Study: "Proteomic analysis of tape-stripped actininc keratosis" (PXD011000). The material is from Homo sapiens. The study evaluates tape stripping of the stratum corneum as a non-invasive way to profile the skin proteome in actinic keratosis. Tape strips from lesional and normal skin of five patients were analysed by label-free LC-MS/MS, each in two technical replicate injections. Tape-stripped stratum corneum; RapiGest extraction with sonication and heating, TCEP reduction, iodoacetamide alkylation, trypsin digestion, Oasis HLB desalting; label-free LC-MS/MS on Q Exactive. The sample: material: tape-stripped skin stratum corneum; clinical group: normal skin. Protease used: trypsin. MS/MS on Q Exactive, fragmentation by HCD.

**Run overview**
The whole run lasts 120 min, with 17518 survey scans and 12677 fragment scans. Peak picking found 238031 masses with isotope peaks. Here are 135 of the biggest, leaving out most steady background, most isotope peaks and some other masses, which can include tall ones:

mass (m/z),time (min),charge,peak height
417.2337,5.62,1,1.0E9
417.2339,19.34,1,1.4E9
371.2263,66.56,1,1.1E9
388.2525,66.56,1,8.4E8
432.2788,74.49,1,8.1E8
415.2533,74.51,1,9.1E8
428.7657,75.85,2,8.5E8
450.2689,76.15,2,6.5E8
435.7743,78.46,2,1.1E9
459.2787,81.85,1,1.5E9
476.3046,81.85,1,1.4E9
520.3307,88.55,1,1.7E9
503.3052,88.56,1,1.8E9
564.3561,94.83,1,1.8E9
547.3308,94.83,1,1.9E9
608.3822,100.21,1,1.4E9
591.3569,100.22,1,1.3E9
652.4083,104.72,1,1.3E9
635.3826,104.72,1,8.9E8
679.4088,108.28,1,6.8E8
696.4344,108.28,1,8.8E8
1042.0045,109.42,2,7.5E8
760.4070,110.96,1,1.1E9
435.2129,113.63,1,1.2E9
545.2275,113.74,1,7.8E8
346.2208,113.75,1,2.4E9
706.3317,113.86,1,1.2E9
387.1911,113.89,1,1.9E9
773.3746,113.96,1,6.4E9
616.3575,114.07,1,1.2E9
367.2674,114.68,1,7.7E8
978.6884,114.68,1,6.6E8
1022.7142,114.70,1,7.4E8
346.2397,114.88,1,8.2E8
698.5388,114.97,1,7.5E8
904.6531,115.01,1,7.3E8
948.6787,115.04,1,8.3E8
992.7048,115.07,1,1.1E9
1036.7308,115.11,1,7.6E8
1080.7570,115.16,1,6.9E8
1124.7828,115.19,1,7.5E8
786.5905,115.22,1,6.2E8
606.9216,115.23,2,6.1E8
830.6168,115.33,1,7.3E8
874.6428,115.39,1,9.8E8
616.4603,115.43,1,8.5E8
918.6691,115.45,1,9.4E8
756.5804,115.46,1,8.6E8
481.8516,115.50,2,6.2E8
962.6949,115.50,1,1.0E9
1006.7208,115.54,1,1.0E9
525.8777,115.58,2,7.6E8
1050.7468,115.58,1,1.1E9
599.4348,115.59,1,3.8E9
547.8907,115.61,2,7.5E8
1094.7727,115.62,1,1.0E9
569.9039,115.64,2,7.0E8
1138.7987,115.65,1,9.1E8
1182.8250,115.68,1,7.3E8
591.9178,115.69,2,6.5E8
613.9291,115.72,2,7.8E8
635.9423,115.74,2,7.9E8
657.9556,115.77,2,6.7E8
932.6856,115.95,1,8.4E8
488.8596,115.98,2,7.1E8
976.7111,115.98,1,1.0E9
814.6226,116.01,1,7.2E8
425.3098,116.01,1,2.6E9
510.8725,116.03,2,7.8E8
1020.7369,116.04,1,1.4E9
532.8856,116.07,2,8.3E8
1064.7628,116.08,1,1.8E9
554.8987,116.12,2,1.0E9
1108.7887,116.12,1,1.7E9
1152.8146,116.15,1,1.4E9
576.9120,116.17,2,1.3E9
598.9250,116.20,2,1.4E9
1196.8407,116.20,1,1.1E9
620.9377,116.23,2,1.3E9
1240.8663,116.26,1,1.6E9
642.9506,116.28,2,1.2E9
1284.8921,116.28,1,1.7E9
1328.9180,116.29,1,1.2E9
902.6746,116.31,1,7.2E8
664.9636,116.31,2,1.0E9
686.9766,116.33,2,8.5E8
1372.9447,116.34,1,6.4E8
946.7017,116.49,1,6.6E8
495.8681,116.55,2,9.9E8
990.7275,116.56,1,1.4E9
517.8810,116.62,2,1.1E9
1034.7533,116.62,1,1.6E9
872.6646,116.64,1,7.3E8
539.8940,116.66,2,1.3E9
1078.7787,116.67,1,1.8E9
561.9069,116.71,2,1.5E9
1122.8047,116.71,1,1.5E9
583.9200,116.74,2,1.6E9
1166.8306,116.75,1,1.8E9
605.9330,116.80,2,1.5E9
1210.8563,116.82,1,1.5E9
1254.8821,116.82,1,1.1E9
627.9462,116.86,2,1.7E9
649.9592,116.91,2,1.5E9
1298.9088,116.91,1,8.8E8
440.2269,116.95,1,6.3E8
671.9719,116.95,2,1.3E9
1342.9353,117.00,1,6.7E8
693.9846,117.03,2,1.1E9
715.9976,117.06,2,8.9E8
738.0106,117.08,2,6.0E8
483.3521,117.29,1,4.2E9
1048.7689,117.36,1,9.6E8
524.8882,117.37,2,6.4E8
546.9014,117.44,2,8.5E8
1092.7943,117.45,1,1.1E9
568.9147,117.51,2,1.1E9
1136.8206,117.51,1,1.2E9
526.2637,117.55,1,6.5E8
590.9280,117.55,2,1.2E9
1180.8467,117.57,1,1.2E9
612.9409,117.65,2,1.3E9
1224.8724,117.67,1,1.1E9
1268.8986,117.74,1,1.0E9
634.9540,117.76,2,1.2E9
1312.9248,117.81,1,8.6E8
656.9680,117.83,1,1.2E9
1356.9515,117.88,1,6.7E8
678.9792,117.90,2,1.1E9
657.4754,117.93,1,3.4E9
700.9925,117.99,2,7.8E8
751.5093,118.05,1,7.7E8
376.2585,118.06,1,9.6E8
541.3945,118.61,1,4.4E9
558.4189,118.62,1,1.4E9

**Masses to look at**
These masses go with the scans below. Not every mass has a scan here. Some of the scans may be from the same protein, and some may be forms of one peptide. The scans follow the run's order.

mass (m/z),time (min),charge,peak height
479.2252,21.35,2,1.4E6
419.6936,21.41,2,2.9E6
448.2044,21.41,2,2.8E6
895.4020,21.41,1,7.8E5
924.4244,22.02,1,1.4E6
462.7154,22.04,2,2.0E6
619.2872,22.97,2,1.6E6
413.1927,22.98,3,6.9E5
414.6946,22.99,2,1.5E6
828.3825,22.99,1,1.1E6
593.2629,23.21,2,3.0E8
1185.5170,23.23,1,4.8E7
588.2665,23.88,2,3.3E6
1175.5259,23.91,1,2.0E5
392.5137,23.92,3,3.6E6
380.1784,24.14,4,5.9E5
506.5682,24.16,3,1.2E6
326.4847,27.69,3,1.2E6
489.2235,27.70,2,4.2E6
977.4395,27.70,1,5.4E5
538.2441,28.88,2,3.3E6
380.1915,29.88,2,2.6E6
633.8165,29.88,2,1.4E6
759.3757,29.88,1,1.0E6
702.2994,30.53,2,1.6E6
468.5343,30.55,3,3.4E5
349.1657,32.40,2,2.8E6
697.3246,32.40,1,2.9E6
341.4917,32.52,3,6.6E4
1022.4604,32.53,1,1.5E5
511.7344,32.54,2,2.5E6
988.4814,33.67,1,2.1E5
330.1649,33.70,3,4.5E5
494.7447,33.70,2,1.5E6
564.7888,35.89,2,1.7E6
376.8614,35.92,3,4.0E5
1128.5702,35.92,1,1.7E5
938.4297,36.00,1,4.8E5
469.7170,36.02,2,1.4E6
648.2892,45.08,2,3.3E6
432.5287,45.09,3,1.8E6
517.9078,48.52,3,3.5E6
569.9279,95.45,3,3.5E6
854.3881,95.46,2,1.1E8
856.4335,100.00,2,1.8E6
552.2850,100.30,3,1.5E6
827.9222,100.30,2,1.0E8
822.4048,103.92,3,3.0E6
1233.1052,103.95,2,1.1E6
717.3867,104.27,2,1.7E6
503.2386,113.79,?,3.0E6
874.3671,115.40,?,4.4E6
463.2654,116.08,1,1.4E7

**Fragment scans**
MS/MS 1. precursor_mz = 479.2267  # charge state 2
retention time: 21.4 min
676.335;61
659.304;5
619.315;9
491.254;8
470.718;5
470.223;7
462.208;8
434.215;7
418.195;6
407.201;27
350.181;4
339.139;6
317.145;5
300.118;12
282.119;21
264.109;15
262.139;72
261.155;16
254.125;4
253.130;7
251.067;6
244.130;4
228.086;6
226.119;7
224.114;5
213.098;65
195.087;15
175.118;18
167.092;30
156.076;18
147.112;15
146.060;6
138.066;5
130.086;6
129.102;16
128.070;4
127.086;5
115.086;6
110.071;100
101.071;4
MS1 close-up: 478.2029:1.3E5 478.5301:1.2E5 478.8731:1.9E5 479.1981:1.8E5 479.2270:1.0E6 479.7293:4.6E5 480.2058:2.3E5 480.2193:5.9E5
Suggested sequence: SGHGQSTQR
Estimated confidence: confident, 99%
Source protein: Filaggrin-2 (FLG2, Q5D862)
Marked peaks:
* 175.118 = y_1
* 491.254 = y_4
* 619.315 = y_5
* 676.335 = y_6
* 407.201 = y_7 2+
* 282.119 = b_3
* 339.139 = b_4
* 659.304 = y_6-NH3
* 264.109 = b_3-H2O
* 254.125 = a_3
* 470.223 = parent-H2O 2+
* 470.718 = parent-NH3 2+
* 167.092 = GH-CO internal
* 195.087 = GH internal
* 317.145 = QST internal
* 101.071 = imm(Q)
* 110.071 = imm(H)

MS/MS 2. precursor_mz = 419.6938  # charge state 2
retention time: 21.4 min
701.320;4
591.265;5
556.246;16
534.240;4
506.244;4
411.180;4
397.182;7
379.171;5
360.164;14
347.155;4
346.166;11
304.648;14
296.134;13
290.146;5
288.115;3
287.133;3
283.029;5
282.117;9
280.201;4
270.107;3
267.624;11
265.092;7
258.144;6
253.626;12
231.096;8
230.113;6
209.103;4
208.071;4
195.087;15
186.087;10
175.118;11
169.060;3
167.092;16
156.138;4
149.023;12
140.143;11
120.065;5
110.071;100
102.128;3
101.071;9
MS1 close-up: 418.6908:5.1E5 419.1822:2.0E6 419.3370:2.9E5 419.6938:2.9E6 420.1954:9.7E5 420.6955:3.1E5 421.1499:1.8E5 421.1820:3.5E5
Suggested sequence: HGTTHGQT
Estimated confidence: confident, 99%
Source protein: Filaggrin-2 (FLG2, Q5D862)
Marked peaks:
* 120.065 = y_1
* 701.320 = y_7
* 195.087 = b_2
* 296.134 = b_3
* 397.182 = b_4
* 534.240 = b_5
* 267.624 = b_5 2+
* 591.265 = b_6
* 360.164 = b_7 2+
* 230.113 = y_2-H2O
* 231.096 = y_2-NH3
* 287.133 = y_3-H2O
* 288.115 = y_3-NH3
* 379.171 = b_4-H2O
* 167.092 = a_2
* 506.244 = a_5
* 411.180 = parent-NH3 2+
* 186.087 = GQ internal
* 101.071 = imm(Q)
* 110.071 = imm(H)

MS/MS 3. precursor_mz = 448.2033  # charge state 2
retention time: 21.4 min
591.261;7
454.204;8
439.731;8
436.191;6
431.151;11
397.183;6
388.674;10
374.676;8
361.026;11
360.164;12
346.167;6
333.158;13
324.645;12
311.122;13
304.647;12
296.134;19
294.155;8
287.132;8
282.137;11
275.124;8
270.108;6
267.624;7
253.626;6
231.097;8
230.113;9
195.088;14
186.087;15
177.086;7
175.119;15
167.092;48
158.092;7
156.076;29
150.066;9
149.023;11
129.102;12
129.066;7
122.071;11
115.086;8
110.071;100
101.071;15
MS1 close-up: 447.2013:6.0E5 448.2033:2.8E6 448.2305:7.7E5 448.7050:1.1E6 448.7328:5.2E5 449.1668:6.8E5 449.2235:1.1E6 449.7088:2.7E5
Compared with scan 2, this peptide measures about 57.02 Da heavier. The two peak together, so the shorter may have broken off the longer in the ion source. The peaks in common include that scan's b_2, b_3, b_4, b_5 2+, b_6 and b_7 2+. Shifted by that mass: that scan's y_1 to 177.086 (y_2 here).
Suggested sequence: HGTTHGQTG
Estimated confidence: confident, 98%
Source protein: Filaggrin-2 (FLG2, Q5D862)
Marked peaks:
* 177.086 = y_2
* 195.088 = b_2
* 296.134 = b_3
* 397.183 = b_4
* 267.624 = b_5 2+
* 591.261 = b_6
* 360.164 = b_7 2+
* 287.132 = y_3-H2O
* 167.092 = a_2
* 158.092 = GQ-CO internal
* 186.087 = GQ internal
* 230.113 = QT internal
* 101.071 = imm(Q)
* 110.071 = imm(H)

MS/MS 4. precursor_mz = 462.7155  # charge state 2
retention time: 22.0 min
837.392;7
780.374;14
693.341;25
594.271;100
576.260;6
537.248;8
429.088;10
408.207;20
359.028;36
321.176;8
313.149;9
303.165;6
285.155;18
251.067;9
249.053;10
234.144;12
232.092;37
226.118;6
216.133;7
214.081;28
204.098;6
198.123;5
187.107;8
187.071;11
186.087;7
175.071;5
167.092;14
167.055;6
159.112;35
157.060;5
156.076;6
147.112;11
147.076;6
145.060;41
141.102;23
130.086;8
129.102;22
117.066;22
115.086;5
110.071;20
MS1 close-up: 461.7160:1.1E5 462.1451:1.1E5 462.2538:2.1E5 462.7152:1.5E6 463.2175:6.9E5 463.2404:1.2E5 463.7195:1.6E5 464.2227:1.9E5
Suggested sequence: SGSVGESSSK
Estimated confidence: confident, 99%
Source protein: Keratin, type I cytoskeletal 10 (KRT10, P13645) (or a close relative)
Marked peaks:
* 147.112 = y_1
* 234.144 = y_2
* 321.176 = y_3
* 408.207 = y_4
* 537.248 = y_5
* 594.271 = y_6
* 693.341 = y_7
* 780.374 = y_8
* 837.392 = y_9
* 145.060 = b_2
* 232.092 = b_3
* 129.102 = y_1-H2O
* 130.086 = y_1-NH3
* 216.133 = y_2-H2O
* 303.165 = y_3-H2O
* 576.260 = y_6-H2O
* 214.081 = b_3-H2O
* 313.149 = b_4-H2O
* 117.066 = a_2
* 204.098 = a_3
* 147.076 = SS-CO internal
* 157.060 = SS-H2O internal
* 159.112 = SV-CO internal
* 175.071 = SS internal
* 187.071 = GE internal
* 187.107 = SV internal

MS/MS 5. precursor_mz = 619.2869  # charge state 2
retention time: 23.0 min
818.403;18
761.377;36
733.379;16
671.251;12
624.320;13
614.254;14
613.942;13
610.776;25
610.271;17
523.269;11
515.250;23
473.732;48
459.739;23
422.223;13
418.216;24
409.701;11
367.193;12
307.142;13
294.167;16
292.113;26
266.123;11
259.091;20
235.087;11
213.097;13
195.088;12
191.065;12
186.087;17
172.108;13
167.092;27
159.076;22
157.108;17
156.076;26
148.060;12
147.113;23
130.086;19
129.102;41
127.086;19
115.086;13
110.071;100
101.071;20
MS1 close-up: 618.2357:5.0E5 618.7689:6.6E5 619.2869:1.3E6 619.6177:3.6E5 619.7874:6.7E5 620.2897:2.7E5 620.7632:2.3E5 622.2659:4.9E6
Suggested sequence: RHQTTHGQTGD
Estimated confidence: confident, 99%
Source protein: Filaggrin-2 (FLG2, Q5D862)
Marked peaks:
* 191.065 = y_2
* 292.113 = y_3
* 614.254 = y_6
* 294.167 = b_2
* 422.223 = b_3
* 523.269 = b_4
* 624.320 = b_5
* 761.377 = b_6
* 818.403 = b_7
* 409.701 = b_7 2+
* 473.732 = b_8 2+
* 515.250 = b_9-H2O 2+
* 733.379 = a_6
* 610.776 = parent-NH3 2+
* 159.076 = TG internal
* 167.092 = HG-CO internal
* 186.087 = GQ internal
* 195.088 = HG internal
* 266.123 = HQ internal
* 101.071 = imm(Q)
* 110.071 = imm(H)

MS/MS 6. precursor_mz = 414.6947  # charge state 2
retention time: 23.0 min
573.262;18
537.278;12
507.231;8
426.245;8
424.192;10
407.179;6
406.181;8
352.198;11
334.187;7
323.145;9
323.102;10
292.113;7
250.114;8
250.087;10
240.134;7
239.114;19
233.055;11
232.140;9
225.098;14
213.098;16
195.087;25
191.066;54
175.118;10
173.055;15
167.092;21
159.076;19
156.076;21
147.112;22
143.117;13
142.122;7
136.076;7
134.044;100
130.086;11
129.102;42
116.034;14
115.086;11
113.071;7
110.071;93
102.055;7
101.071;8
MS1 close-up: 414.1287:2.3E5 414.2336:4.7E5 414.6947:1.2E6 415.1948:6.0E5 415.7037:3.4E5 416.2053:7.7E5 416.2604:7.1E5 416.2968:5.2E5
Suggested sequence: ITHGQTGD
Estimated confidence: probable, 95%
Source protein: Filaggrin-2 (FLG2, Q5D862)
Marked peaks:
* 134.044 = y_1
* 191.066 = y_2
* 292.113 = y_3
* 352.198 = b_3
* 537.278 = b_5
* 116.034 = y_1-H2O
* 173.055 = y_2-H2O
* 334.187 = b_3-H2O
* 406.181 = parent-NH3 2+
* 159.076 = TG internal
* 167.092 = HG-CO internal
* 195.087 = HG internal
* 239.114 = TH internal
* 323.145 = HGQ internal
* 424.192 = THGQ internal
* 101.071 = imm(Q)
* 110.071 = imm(H)

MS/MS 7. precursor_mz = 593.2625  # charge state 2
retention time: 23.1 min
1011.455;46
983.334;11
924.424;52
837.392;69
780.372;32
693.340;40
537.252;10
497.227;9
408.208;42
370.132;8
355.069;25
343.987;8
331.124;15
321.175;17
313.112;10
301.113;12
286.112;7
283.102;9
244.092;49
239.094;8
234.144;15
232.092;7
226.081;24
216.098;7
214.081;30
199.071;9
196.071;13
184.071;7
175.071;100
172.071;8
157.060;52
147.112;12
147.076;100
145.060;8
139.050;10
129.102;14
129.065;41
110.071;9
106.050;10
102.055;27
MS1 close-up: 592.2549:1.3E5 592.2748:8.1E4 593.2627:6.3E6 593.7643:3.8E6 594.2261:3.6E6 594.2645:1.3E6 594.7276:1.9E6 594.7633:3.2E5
Against scan 4, the neutral mass is about 261.09 Da heavier. Shared peaks include scan 4's y_1, y_2, y_3, y_4, y_5, y_7, y_8 and y_9.
Suggested sequence: SSSSGSVGESSSK
Estimated confidence: confident, 99%
Source protein: Keratin, type I cytoskeletal 10 (KRT10, P13645) (or a close relative)
Marked peaks:
* 147.112 = y_1
* 234.144 = y_2
* 321.175 = y_3
* 408.208 = y_4
* 537.252 = y_5
* 693.340 = y_7
* 780.372 = y_8
* 837.392 = y_9
* 924.424 = y_10
* 1011.455 = y_11
* 175.071 = b_2
* 129.102 = y_1-H2O
* 497.227 = y_11-H2O 2+
* 157.060 = b_2-H2O
* 244.092 = b_3-H2O
* 331.124 = b_4-H2O
* 147.076 = a_2
* 145.060 = SG internal
* 214.081 = SSG-H2O internal
* 232.092 = SSG internal
* 102.055 = imm(E)

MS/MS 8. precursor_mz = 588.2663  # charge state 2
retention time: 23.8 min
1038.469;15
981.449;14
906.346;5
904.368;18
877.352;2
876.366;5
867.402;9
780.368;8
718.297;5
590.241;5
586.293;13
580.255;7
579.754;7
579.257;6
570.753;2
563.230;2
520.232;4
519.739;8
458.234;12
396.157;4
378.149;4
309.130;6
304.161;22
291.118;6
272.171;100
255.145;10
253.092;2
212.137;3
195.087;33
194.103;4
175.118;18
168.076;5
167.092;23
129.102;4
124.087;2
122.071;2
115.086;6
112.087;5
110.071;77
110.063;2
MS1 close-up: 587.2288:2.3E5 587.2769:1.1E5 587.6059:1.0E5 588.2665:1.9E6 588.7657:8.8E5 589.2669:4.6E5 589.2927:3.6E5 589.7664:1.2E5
Suggested sequence: HGNSH(+57.02)QGEPR
Estimated confidence: probable, 90%
Source protein: Keratin, type I cytoskeletal 10 (KRT10, P13645) (or a close relative)
Marked peaks:
* 175.118 = y_1
* 272.171 = y_2
* 458.234 = y_4
* 586.293 = y_5
* 780.368 = y_6
* 867.402 = y_7
* 981.449 = y_8
* 1038.469 = y_9
* 519.739 = y_9 2+
* 195.087 = b_2
* 309.130 = b_3
* 396.157 = b_4
* 590.241 = b_5
* 718.297 = b_6
* 904.368 = b_8
* 255.145 = y_2-NH3
* 291.118 = b_3-H2O
* 378.149 = b_4-H2O
* 167.092 = a_2
* 876.366 = a_8
* 579.257 = parent-H2O 2+
* 579.754 = parent-NH3 2+
* 110.071 = imm(H)
* 112.087 = imm(R-NH3)
* 580.255 = parent-NH3 2+ isotope

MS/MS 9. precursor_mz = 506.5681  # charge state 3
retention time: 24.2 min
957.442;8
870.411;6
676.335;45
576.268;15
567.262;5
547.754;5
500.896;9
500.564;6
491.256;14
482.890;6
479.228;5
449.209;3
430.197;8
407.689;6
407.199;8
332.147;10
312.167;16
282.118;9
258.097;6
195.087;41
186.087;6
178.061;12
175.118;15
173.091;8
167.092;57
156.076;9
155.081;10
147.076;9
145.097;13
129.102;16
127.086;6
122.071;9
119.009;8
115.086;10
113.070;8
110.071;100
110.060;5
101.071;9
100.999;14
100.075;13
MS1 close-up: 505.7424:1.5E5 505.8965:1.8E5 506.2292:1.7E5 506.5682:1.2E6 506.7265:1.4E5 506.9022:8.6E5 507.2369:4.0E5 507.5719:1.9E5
Relative to scan 1, this peptide measures about 560.24 Da heavier. Shared peaks include that scan's y_1, y_4, y_6 and y_7 2+.
Suggested sequence: ATGHGHSGHGQSTQR
Estimated confidence: confident, 99%
Source protein: Filaggrin-2 (FLG2, Q5D862)
Marked peaks:
* 175.118 = y_1
* 491.256 = y_4
* 676.335 = y_6
* 407.199 = y_7 2+
* 870.411 = y_8
* 957.442 = y_9
* 479.228 = y_9 2+
* 547.754 = y_10 2+
* 576.268 = y_11 2+
* 430.197 = y_12 3+
* 449.209 = y_13 3+
* 482.890 = y_14 3+
* 173.091 = b_2
* 567.262 = y_11-H2O 2+
* 155.081 = b_2-H2O
* 145.097 = a_2
* 500.564 = parent-H2O 3+
* 500.896 = parent-NH3 3+
* 167.092 = GH-CO internal
* 186.087 = GQ internal
* 195.087 = GH internal
* 282.118 = GHS internal
* 332.147 = HGH internal
* 101.071 = imm(Q)
* 110.071 = imm(H)

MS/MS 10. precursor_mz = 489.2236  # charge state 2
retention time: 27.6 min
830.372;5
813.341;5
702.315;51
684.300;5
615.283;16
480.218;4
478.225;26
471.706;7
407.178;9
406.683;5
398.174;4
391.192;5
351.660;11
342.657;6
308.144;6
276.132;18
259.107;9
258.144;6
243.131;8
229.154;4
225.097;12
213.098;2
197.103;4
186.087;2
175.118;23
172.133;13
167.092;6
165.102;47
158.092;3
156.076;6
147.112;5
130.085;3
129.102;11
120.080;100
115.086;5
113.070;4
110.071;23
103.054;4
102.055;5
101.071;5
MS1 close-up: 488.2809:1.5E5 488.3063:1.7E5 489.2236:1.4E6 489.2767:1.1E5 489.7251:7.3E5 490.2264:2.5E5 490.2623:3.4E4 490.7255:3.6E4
Suggested sequence: FQSHSSER
Estimated confidence: confident, 99%
Source protein: Filaggrin-2 (FLG2, Q5D862)
Marked peaks:
* 175.118 = y_1
* 391.192 = y_3
* 478.225 = y_4
* 615.283 = y_5
* 308.144 = y_5 2+
* 702.315 = y_6
* 351.660 = y_6 2+
* 830.372 = y_7
* 276.132 = b_2
* 158.092 = y_1-NH3
* 684.300 = y_6-H2O
* 342.657 = y_6-H2O 2+
* 813.341 = y_7-NH3
* 406.683 = y_7-H2O 2+
* 407.178 = y_7-NH3 2+
* 259.107 = b_2-NH3
* 480.218 = parent-H2O 2+
* 197.103 = SH-CO internal
* 225.097 = SH internal
* 101.071 = imm(Q)
* 102.055 = imm(E)
* 110.071 = imm(H)
* 120.080 = imm(F)

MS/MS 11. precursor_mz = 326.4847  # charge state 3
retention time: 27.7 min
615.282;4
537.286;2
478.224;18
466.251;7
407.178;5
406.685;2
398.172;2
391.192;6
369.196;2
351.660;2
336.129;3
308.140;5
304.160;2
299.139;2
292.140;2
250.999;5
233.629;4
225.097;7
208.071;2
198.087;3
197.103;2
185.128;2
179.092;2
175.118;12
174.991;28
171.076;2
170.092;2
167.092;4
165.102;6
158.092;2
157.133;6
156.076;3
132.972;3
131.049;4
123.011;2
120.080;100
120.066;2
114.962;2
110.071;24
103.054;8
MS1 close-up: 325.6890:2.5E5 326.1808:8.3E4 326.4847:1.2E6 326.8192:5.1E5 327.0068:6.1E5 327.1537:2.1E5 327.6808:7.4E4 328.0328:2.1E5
Same neutral mass as scan 10, in a different charge state and at about the same time. The peaks in common include scan 10's y_1, y_3, y_4, y_5 and y_6 2+.
Suggested sequence: FQSHSSER
Estimated confidence: confident, 99%
Source protein: Filaggrin-2 (FLG2, Q5D862)
Marked peaks:
* 175.118 = y_1
* 304.160 = y_2
* 391.192 = y_3
* 478.224 = y_4
* 615.282 = y_5
* 351.660 = y_6 2+
* 158.092 = y_1-NH3
* 299.139 = y_5-H2O 2+
* 406.685 = y_7-H2O 2+
* 407.178 = y_7-NH3 2+
* 197.103 = SH-CO internal
* 225.097 = SH internal
* 110.071 = imm(H)
* 120.080 = imm(F)

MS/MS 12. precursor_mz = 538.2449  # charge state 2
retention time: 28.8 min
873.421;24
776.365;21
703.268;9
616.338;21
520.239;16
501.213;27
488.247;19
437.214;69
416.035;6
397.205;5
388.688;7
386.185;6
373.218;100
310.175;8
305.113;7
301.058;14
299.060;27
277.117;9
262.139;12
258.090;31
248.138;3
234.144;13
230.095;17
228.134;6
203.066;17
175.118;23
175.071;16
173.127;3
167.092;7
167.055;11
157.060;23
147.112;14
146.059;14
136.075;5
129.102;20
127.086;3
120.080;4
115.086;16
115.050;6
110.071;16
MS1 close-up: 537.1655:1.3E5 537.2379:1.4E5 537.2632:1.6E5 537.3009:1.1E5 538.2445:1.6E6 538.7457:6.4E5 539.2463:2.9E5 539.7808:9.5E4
Suggested sequence: SDPC(+57.02)KDPTR
Estimated confidence: confident, 99%
Source protein: Corneodesmosin (CDSN, Q15517)
Marked peaks:
* 175.118 = y_1
* 373.218 = y_3
* 488.247 = y_4
* 616.338 = y_5
* 776.365 = y_6
* 388.688 = y_6 2+
* 873.421 = y_7
* 437.214 = y_7 2+
* 203.066 = b_2
* 703.268 = b_6
* 175.071 = a_2
* 230.095 = PC(+57.02)-CO internal
* 258.090 = PC(+57.02) internal
* 386.185 = PC(+57.02)K internal
* 501.213 = DPC(+57.02)K internal

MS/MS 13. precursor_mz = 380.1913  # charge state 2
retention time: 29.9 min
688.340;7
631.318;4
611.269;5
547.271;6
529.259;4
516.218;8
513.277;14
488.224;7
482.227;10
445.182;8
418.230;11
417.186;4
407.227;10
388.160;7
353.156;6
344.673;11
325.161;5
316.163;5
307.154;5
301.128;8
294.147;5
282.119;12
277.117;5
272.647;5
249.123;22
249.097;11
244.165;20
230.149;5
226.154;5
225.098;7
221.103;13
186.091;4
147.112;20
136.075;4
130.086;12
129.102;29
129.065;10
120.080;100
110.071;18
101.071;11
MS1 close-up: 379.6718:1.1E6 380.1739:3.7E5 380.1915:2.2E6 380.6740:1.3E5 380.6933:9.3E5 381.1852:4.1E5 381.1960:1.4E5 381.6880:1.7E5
Suggested sequence: AGSHYPK
Estimated confidence: confident, 99%
Source protein: Filaggrin-2 (FLG2, Q5D862)
Marked peaks:
* 147.112 = y_1
* 244.165 = y_2
* 407.227 = y_3
* 272.647 = y_4 2+
* 631.318 = y_5
* 316.163 = y_5 2+
* 688.340 = y_6
* 344.673 = y_6 2+
* 129.065 = b_2
* 353.156 = b_4
* 516.218 = b_5
* 129.102 = y_1-H2O
* 130.086 = y_1-NH3
* 226.154 = y_2-H2O
* 307.154 = y_5-H2O 2+
* 101.071 = a_2
* 325.161 = a_4
* 488.224 = a_5
* 282.119 = GSH internal
* 388.160 = SHY internal
* 445.182 = GSHY internal
* 110.071 = imm(H)
* 136.075 = imm(Y)

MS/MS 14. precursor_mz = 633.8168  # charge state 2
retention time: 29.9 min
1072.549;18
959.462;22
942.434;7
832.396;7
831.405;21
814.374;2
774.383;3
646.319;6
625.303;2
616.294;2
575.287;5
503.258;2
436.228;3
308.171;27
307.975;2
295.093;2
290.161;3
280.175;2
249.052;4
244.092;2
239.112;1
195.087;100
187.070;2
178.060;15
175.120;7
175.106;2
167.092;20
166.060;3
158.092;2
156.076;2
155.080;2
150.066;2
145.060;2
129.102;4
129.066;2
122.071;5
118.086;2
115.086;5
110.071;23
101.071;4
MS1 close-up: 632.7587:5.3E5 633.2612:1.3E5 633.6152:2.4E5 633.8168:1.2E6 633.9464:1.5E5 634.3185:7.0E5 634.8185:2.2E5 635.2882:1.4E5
Suggested sequence: GHIQGQAGSQQR
Estimated confidence: confident, 99%
Source protein: Filaggrin-2 (FLG2, Q5D862)
Marked peaks:
* 175.120 = y_1
* 575.287 = y_5
* 646.319 = y_6
* 774.383 = y_7
* 831.405 = y_8
* 959.462 = y_9
* 1072.549 = y_10
* 195.087 = b_2
* 308.171 = b_3
* 436.228 = b_4
* 158.092 = y_1-NH3
* 814.374 = y_8-NH3
* 942.434 = y_9-NH3
* 290.161 = b_3-H2O
* 167.092 = a_2
* 280.175 = a_3
* 625.303 = parent-NH3 2+
* 129.066 = AG internal
* 145.060 = GS internal
* 101.071 = imm(Q)
* 110.071 = imm(H)

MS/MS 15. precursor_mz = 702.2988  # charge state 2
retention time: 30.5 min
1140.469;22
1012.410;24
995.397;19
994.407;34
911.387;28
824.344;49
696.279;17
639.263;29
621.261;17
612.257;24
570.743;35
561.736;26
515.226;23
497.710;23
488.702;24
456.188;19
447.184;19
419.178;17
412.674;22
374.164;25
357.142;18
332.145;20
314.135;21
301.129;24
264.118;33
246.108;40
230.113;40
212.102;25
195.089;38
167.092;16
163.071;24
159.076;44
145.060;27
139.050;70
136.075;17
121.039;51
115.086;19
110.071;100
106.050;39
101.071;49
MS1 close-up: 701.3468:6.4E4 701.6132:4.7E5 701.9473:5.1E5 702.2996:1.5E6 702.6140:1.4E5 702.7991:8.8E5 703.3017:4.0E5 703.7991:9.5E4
Suggested sequence: HGHSGYGQSTQTGS
Estimated confidence: confident, 99%
Source protein: Filaggrin-2 (FLG2, Q5D862)
Marked peaks:
* 106.050 = y_1
* 163.071 = y_2
* 264.118 = y_3
* 195.089 = b_2
* 332.145 = b_3
* 419.178 = b_4
* 639.263 = b_6
* 696.279 = b_7
* 824.344 = b_8
* 412.674 = b_8 2+
* 911.387 = b_9
* 456.188 = b_9 2+
* 1012.410 = b_10
* 1140.469 = b_11
* 570.743 = b_11 2+
* 621.261 = b_12 2+
* 145.060 = y_2-H2O
* 246.108 = y_3-H2O
* 374.164 = y_4-H2O
* 314.135 = b_3-H2O
* 447.184 = b_9-H2O 2+
* 994.407 = b_10-H2O
* 995.397 = b_10-NH3
* 497.710 = b_10-H2O 2+
* 561.736 = b_11-H2O 2+
* 612.257 = b_12-H2O 2+
* 167.092 = a_2
* 159.076 = TG internal
* 212.102 = TQ-H2O internal
* 230.113 = TQ internal
* 101.071 = imm(Q)
* 110.071 = imm(H)
* 136.075 = imm(Y)

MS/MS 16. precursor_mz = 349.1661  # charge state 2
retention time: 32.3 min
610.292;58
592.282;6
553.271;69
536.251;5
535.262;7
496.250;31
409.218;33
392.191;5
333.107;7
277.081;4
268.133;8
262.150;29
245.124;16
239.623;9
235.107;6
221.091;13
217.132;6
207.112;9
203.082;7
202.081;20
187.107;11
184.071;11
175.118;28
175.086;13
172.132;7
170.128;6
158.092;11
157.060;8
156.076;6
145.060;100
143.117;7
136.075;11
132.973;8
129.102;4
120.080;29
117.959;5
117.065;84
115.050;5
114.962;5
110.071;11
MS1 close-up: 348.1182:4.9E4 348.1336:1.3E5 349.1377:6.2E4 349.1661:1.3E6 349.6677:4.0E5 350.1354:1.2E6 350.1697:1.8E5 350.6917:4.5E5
Suggested sequence: SGGSFSR
Estimated confidence: confident, 99%
Source protein: Keratin, type I cytoskeletal 10 (KRT10, P13645) (or a close relative)
Marked peaks:
* 175.118 = y_1
* 262.150 = y_2
* 409.218 = y_3
* 496.250 = y_4
* 553.271 = y_5
* 610.292 = y_6
* 145.060 = b_2
* 202.081 = b_3
* 158.092 = y_1-NH3
* 245.124 = y_2-NH3
* 392.191 = y_3-NH3
* 239.623 = y_4-H2O 2+
* 535.262 = y_5-H2O
* 268.133 = y_5-H2O 2+
* 592.282 = y_6-H2O
* 184.071 = b_3-H2O
* 117.065 = a_2
* 115.050 = GG internal
* 207.112 = SF-CO internal
* 235.107 = SF internal
* 120.080 = imm(F)

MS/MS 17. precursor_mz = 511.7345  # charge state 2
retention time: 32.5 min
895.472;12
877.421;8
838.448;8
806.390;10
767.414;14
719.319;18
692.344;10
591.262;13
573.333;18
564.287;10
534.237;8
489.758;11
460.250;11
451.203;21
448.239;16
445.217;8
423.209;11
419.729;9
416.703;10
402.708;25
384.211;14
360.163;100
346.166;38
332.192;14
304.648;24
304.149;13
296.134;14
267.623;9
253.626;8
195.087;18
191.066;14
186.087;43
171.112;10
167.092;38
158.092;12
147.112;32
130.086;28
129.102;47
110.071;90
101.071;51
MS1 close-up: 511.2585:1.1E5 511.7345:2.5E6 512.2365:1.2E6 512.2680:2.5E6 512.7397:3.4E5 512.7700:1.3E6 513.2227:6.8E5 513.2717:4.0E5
Suggested sequence: HGTTHGQIGD
Estimated confidence: confident, 99%
Source protein: Filaggrin-2 (FLG2, Q5D862)
Marked peaks:
* 191.066 = y_2
* 304.149 = y_3
* 195.087 = b_2
* 296.134 = b_3
* 534.237 = b_5
* 267.623 = b_5 2+
* 591.262 = b_6
* 719.319 = b_7
* 360.163 = b_7 2+
* 416.703 = b_8 2+
* 445.217 = b_9 2+
* 167.092 = a_2
* 158.092 = GQ-CO internal
* 171.112 = IG internal
* 186.087 = GQ internal
* 101.071 = imm(Q)
* 110.071 = imm(H)

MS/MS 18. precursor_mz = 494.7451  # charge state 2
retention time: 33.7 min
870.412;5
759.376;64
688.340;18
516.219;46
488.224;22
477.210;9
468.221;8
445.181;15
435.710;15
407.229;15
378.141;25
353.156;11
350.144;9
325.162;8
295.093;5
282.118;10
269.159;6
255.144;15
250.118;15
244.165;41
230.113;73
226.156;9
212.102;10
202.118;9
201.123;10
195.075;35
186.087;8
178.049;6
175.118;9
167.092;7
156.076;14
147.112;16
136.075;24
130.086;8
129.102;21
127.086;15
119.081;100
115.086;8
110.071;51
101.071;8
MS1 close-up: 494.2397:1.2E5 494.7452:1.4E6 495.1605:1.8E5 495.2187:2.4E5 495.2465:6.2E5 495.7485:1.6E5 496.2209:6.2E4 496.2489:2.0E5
Relative to scan 13, the neutral mass is about 229.11 Da heavier. Recurring here: scan 13's y_1, y_2, y_3 and y_6.
Suggested sequence: TQAGSHYPK
Estimated confidence: confident, 99%
Source protein: Filaggrin-2 (FLG2, Q5D862)
Marked peaks:
* 147.112 = y_1
* 244.165 = y_2
* 407.229 = y_3
* 688.340 = y_6
* 759.376 = y_7
* 230.113 = b_2
* 129.102 = y_1-H2O
* 130.086 = y_1-NH3
* 226.156 = y_2-H2O
* 870.412 = y_8-NH3
* 435.710 = y_8-NH3 2+
* 212.102 = b_2-H2O
* 202.118 = a_2
* 282.118 = GSH internal
* 353.156 = AGSH internal
* 445.181 = GSHY internal
* 101.071 = imm(Q)
* 110.071 = imm(H)
* 136.075 = imm(Y)

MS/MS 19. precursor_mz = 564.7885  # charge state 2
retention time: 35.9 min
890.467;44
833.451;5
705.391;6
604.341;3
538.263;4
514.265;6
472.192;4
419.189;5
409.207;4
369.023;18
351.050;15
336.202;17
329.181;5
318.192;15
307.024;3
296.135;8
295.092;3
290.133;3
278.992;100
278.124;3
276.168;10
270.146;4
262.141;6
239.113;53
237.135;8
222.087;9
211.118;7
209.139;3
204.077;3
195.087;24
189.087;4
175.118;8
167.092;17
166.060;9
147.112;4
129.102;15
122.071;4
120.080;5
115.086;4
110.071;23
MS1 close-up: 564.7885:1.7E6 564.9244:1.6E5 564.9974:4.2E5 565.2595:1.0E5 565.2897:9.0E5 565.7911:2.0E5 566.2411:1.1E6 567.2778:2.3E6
Suggested sequence: THGQTINTTR
Estimated confidence: confident, 99%
Source protein: Filaggrin-2 (FLG2, Q5D862)
Marked peaks:
* 175.118 = y_1
* 276.168 = y_2
* 604.341 = y_5
* 705.391 = y_6
* 833.451 = y_7
* 890.467 = y_8
* 514.265 = y_9 2+
* 239.113 = b_2
* 296.135 = b_3
* 278.124 = b_3-H2O
* 211.118 = a_2
* 329.181 = TIN internal
* 110.071 = imm(H)

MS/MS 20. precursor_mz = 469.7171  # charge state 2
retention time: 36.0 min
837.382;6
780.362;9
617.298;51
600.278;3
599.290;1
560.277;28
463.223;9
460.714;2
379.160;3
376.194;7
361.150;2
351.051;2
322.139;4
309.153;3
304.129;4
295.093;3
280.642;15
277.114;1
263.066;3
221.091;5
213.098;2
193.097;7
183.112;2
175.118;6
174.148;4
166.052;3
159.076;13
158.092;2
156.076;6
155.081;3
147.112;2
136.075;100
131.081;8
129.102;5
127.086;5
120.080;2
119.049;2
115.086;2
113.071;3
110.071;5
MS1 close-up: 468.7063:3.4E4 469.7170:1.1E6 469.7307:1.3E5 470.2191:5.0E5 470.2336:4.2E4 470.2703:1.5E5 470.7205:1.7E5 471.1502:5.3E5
Suggested sequence: TGYGPSGGSR
Estimated confidence: confident, 99%
Source protein: Filaggrin-2 (FLG2, Q5D862)
Marked peaks:
* 175.118 = y_1
* 376.194 = y_4
* 463.223 = y_5
* 560.277 = y_6
* 280.642 = y_6 2+
* 617.298 = y_7
* 309.153 = y_7 2+
* 780.362 = y_8
* 837.382 = y_9
* 159.076 = b_2
* 322.139 = b_3
* 379.160 = b_4
* 158.092 = y_1-NH3
* 599.290 = y_7-H2O
* 304.129 = b_3-H2O
* 361.150 = b_4-H2O
* 131.081 = a_2
* 460.714 = parent-H2O 2+
* 127.086 = GP-CO internal
* 155.081 = GP internal
* 193.097 = GY-CO internal
* 221.091 = GY internal
* 136.075 = imm(Y)

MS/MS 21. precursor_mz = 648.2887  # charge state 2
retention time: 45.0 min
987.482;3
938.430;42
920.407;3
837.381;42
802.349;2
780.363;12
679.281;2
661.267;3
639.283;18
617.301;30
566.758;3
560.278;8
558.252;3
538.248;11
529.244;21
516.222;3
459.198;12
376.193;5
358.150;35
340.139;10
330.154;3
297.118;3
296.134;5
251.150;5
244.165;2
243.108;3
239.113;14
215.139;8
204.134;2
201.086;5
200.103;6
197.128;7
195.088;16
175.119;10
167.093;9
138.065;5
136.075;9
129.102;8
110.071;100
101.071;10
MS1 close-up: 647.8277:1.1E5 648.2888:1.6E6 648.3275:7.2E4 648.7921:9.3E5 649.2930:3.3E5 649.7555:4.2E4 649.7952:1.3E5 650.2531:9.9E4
Compared with scan 20, this peptide measures about 357.14 Da heavier. The peaks in common include that scan's y_1, y_4, y_6, y_7, y_8 and y_9. Shifted by that mass: scan 20's b_2 to 516.222 (b_5 here), b_3 to 679.281 (b_6 here).
Suggested sequence: YGHTGYGPSGGSR
Estimated confidence: confident, 99%
Source protein: Filaggrin-2 (FLG2, Q5D862)
Marked peaks:
* 175.119 = y_1
* 376.193 = y_4
* 560.278 = y_6
* 617.301 = y_7
* 780.363 = y_8
* 837.381 = y_9
* 938.430 = y_10
* 538.248 = y_11 2+
* 566.758 = y_12 2+
* 358.150 = b_3
* 459.198 = b_4
* 516.222 = b_5
* 679.281 = b_6
* 529.244 = y_11-H2O 2+
* 661.267 = b_6-H2O
* 330.154 = a_3
* 639.283 = parent-H2O 2+
* 167.093 = GH-CO internal
* 195.088 = GH internal
* 239.113 = HT internal
* 296.134 = GHT internal
* 110.071 = imm(H)
* 136.075 = imm(Y)

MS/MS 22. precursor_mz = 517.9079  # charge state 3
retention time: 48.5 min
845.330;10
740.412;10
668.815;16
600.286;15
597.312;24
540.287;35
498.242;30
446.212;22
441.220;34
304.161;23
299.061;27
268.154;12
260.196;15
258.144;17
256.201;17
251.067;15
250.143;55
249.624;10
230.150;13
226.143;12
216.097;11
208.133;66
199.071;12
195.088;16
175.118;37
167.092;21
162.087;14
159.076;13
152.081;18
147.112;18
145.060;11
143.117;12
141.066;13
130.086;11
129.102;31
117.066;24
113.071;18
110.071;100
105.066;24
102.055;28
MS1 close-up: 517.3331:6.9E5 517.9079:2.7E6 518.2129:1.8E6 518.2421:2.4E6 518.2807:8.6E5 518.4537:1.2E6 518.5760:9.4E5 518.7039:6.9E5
Suggested sequence: SQHGESESIVH(+57.02)ER
Estimated confidence: unlikely, 30%
Lower-ranked matches: SQHGESE(+57.02)SIVHER, unlikely, 20%; SQHGE(+57.02)SESIVHER, unlikely, 20%; SQH(+57.02)GESESIVHER, unlikely, 5%
Localization is not certain.
Source protein: Filaggrin-2 (FLG2, Q5D862), if the peptide is right
Marked peaks under the best match:
* 175.118 = y_1
* 304.161 = y_2
* 498.242 = y_3
* 249.624 = y_3 2+
* 597.312 = y_4
* 600.286 = y_10 2+
* 668.815 = y_11 2+
* 446.212 = y_11 3+
* 216.097 = b_2
* 199.071 = b_2-NH3
* 102.055 = imm(E)
* 110.071 = imm(H)

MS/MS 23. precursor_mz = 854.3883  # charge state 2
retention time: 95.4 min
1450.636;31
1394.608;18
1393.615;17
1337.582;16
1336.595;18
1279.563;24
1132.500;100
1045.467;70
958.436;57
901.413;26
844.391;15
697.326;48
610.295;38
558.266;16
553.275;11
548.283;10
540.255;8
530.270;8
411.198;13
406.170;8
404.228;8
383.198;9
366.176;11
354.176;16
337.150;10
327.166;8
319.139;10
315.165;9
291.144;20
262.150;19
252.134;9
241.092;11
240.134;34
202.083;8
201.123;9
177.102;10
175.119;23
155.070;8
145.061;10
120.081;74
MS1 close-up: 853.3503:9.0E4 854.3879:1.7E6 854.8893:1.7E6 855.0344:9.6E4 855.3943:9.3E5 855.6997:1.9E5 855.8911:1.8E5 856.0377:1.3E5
Compared with scan 16, the neutral mass is about 1010.44 Da heavier. The peaks in common include that scan's y_1, y_2, y_5 and y_6.
Suggested sequence: GSLGGGFSSGGFSGGSFSR
Estimated confidence: confident, 99%
Source protein: Keratin, type I cytoskeletal 10 (KRT10, P13645) (or a close relative)
Marked peaks:
* 175.119 = y_1
* 262.150 = y_2
* 553.275 = y_5
* 610.295 = y_6
* 697.326 = y_7
* 844.391 = y_8
* 901.413 = y_9
* 958.436 = y_10
* 1045.467 = y_11
* 1132.500 = y_12
* 1279.563 = y_13
* 1336.595 = y_14
* 1393.615 = y_15
* 1450.636 = y_16
* 145.061 = b_2
* 315.165 = b_4
* 240.134 = b_3-H2O
* 354.176 = b_5-H2O
* 411.198 = b_6-H2O
* 558.266 = b_7-H2O
* 201.123 = SL internal
* 202.083 = SGG internal
* 319.139 = GGGF internal
* 120.081 = imm(F)
* 1394.608 = y_15 isotope

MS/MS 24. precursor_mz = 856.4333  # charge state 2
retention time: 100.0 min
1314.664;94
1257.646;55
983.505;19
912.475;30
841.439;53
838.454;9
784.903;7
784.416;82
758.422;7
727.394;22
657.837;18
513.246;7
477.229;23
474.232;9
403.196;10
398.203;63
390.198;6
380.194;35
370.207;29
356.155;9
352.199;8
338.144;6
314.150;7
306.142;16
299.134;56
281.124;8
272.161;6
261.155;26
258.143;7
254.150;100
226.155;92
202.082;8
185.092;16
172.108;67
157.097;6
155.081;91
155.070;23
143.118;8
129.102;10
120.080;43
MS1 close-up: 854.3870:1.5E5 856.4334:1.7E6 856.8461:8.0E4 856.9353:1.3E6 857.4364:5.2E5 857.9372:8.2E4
Suggested sequence: no confident match

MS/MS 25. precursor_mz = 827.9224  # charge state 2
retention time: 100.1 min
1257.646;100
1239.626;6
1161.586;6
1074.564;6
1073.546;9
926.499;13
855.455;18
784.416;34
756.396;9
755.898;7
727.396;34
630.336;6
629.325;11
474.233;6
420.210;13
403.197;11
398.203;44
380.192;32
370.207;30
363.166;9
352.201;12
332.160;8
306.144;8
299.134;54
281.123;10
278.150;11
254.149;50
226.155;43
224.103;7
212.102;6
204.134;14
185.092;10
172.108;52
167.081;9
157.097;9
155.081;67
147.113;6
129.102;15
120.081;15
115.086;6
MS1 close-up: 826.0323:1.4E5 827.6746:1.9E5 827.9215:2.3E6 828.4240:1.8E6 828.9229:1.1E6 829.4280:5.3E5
Suggested sequence: GSPGVPSFAAGPPISEGK
Estimated confidence: confident, 99%
Source protein: Corneodesmosin (CDSN, Q15517)
Marked peaks:
* 147.113 = y_1
* 204.134 = y_2
* 420.210 = y_4
* 727.396 = y_7
* 784.416 = y_8
* 855.455 = y_9
* 926.499 = y_10
* 1257.646 = y_13
* 629.325 = y_13 2+
* 755.898 = y_16 2+
* 299.134 = b_4
* 398.203 = b_5
* 129.102 = y_1-H2O
* 1239.626 = y_13-H2O
* 224.103 = b_3-H2O
* 281.123 = b_4-H2O
* 380.192 = b_5-H2O
* 370.207 = a_5
* 155.081 = PG internal
* 157.097 = GV internal
* 167.081 = SP-H2O internal
* 185.092 = SP internal
* 254.149 = PGV internal
* 306.144 = SFA internal
* 332.160 = PSF internal
* 403.197 = PSFA internal
* 474.233 = PSFAA internal
* 120.081 = imm(F)
* 756.396 = y_16 2+ isotope

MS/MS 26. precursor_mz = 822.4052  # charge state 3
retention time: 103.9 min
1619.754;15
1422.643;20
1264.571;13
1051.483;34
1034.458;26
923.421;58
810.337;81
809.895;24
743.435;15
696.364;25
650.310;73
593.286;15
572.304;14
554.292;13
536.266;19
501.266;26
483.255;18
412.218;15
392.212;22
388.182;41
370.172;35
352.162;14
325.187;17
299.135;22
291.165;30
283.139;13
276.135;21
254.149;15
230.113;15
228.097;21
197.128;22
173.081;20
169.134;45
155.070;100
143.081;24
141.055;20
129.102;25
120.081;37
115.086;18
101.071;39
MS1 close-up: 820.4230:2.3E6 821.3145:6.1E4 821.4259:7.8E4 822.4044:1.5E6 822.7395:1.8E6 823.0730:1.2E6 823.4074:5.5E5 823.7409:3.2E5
Suggested sequence: AASSAIAFQPVGTGGVQLC(+57.02)GGGSTGSK
Estimated confidence: confident, 99%
Source protein: Corneodesmosin (CDSN, Q15517)
Marked peaks:
* 291.165 = y_3
* 392.212 = y_4
* 536.266 = y_6
* 593.286 = y_7
* 650.310 = y_8
* 810.337 = y_9
* 923.421 = y_10
* 1051.483 = y_11
* 1422.643 = y_16
* 809.895 = y_18 2+
* 143.081 = b_2
* 230.113 = b_3
* 388.182 = b_5
* 501.266 = b_6
* 572.304 = b_7
* 129.102 = y_1-H2O
* 1034.458 = y_11-NH3
* 299.135 = b_4-H2O
* 370.172 = b_5-H2O
* 483.255 = b_6-H2O
* 554.292 = b_7-H2O
* 115.086 = a_2
* 169.134 = PV-CO internal
* 197.128 = PV internal
* 254.149 = PVG internal
* 276.135 = FQ internal
* 325.187 = QPV internal
* 412.218 = PVGTG internal
* 101.071 = imm(Q)
* 120.081 = imm(F)

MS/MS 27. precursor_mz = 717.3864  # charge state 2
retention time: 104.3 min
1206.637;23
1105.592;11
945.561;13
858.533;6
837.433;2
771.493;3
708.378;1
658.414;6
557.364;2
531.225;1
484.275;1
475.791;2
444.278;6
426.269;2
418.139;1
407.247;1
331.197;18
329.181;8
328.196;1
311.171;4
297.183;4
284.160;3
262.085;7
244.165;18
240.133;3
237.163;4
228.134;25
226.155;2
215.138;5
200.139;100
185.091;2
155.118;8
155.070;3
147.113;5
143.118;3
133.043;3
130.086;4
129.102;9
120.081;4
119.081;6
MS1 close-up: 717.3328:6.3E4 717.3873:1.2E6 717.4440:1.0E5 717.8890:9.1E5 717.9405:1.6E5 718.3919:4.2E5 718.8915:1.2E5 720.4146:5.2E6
Suggested sequence: (+57.02)-GLTC(+57.02)SSITILSPK
Estimated confidence: likely, 70%
Source protein: Kallikrein-10 (KLK10, O43240), if the peptide is right
Marked peaks:
* 147.113 = y_1
* 244.165 = y_2
* 331.197 = y_3
* 444.278 = y_4
* 557.364 = y_5
* 658.414 = y_6
* 771.493 = y_7
* 858.533 = y_8
* 945.561 = y_9
* 1105.592 = y_10
* 1206.637 = y_11
* 228.134 = b_2
* 329.181 = b_3
* 129.102 = y_1-H2O
* 130.086 = y_1-NH3
* 226.155 = y_2-H2O
* 426.269 = y_4-H2O
* 311.171 = b_3-H2O
* 200.139 = a_2
* 708.378 = parent-H2O 2+
* 185.091 = SP internal
* 215.138 = LT internal
* 262.085 = TC(+57.02) internal
* 133.043 = imm(C(cam))

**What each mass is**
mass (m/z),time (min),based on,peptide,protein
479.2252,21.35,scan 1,SGHGQSTQR,FLG2
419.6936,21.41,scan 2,HGTTHGQT,FLG2
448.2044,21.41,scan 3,HGTTHGQTG,FLG2
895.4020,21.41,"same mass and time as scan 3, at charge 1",HGTTHGQTG,FLG2
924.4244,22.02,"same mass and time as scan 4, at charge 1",SGSVGESSSK,KRT10 (or a close relative)
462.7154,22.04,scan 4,SGSVGESSSK,KRT10 (or a close relative)
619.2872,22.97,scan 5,RHQTTHGQTGD,FLG2
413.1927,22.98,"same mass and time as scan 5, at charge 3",RHQTTHGQTGD,FLG2
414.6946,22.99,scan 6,ITHGQTGD,FLG2
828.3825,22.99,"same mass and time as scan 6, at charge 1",ITHGQTGD,FLG2
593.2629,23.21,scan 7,SSSSGSVGESSSK,KRT10 (or a close relative)
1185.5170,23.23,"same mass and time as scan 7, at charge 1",SSSSGSVGESSSK,KRT10 (or a close relative)
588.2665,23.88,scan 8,HGNSH(+57.02)QGEPR,KRT10 (or a close relative)
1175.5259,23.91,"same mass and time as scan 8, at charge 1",HGNSH(+57.02)QGEPR,KRT10 (or a close relative)
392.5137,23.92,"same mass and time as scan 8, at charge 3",HGNSH(+57.02)QGEPR,KRT10 (or a close relative)
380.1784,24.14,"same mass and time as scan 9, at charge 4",ATGHGHSGHGQSTQR,FLG2
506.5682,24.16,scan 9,ATGHGHSGHGQSTQR,FLG2
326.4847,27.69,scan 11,FQSHSSER,FLG2
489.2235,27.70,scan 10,FQSHSSER,FLG2
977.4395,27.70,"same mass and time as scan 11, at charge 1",FQSHSSER,FLG2
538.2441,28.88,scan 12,SDPC(+57.02)KDPTR,CDSN
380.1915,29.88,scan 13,AGSHYPK,FLG2
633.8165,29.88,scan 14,GHIQGQAGSQQR,FLG2
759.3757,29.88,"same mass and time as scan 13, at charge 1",AGSHYPK,FLG2
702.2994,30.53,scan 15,HGHSGYGQSTQTGS,FLG2
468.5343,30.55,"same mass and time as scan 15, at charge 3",HGHSGYGQSTQTGS,FLG2
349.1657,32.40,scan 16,SGGSFSR,KRT10 (or a close relative)
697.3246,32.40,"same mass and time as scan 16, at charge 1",SGGSFSR,KRT10 (or a close relative)
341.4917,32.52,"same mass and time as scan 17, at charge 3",HGTTHGQIGD,FLG2
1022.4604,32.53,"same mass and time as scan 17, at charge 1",HGTTHGQIGD,FLG2
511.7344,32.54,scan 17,HGTTHGQIGD,FLG2
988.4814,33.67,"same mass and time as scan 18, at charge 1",TQAGSHYPK,FLG2
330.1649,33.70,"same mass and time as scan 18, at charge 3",TQAGSHYPK,FLG2
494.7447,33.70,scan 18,TQAGSHYPK,FLG2
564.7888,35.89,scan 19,THGQTINTTR,FLG2
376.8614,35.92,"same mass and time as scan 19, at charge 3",THGQTINTTR,FLG2
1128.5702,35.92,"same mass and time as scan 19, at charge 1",THGQTINTTR,FLG2
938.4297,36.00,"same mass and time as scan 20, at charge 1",TGYGPSGGSR,FLG2
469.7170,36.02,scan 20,TGYGPSGGSR,FLG2
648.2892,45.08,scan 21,YGHTGYGPSGGSR,FLG2
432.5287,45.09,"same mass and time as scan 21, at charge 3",YGHTGYGPSGGSR,FLG2
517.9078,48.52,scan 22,SQHGESESIVH(+57.02)ER (only a guess),"FLG2, if the peptide is right"
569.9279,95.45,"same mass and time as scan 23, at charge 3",GSLGGGFSSGGFSGGSFSR,KRT10 (or a close relative)
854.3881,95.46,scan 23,GSLGGGFSSGGFSGGSFSR,KRT10 (or a close relative)
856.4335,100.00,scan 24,unknown,-
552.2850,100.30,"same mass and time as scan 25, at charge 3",GSPGVPSFAAGPPISEGK,CDSN
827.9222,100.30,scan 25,GSPGVPSFAAGPPISEGK,CDSN
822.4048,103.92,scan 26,AASSAIAFQPVGTGGVQLC(+57.02)GGGSTGSK,CDSN
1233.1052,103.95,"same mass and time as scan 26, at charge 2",AASSAIAFQPVGTGGVQLC(+57.02)GGGSTGSK,CDSN
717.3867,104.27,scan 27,(+57.02)-GLTC(+57.02)SSITILSPK (uncertain),"KLK10, if the peptide is right"
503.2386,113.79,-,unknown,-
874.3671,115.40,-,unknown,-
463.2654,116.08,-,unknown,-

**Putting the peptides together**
- Scans 1, 2, 3, 5, 6, 9, 10, 11, 13, 14, 15, 17, 18, 19, 20 and 21: 15 peptides of Filaggrin-2 (FLG2, Q5D862). These scans cover residues 1239-1248, 1294-1302, 1398-1412, 1465-1473, 1542-1549, 1617-1626, 1918-1928, 2273-2284, 2307-2320, 2328-2335 and 2356-2368 of its 2391 residues. Scan 22 may belong here too.
- Scans 4, 7, 8, 16 and 23: 5 peptides of Keratin, type I cytoskeletal 10 (KRT10, P13645). These scans cover residues 41-59, 185-194 and 568-580 of its 584 residues.
- Scans 12, 25 and 26: 3 peptides of Corneodesmosin (CDSN, Q15517). These scans cover residues 39-47, 332-349 and 362-388 of its 529 residues.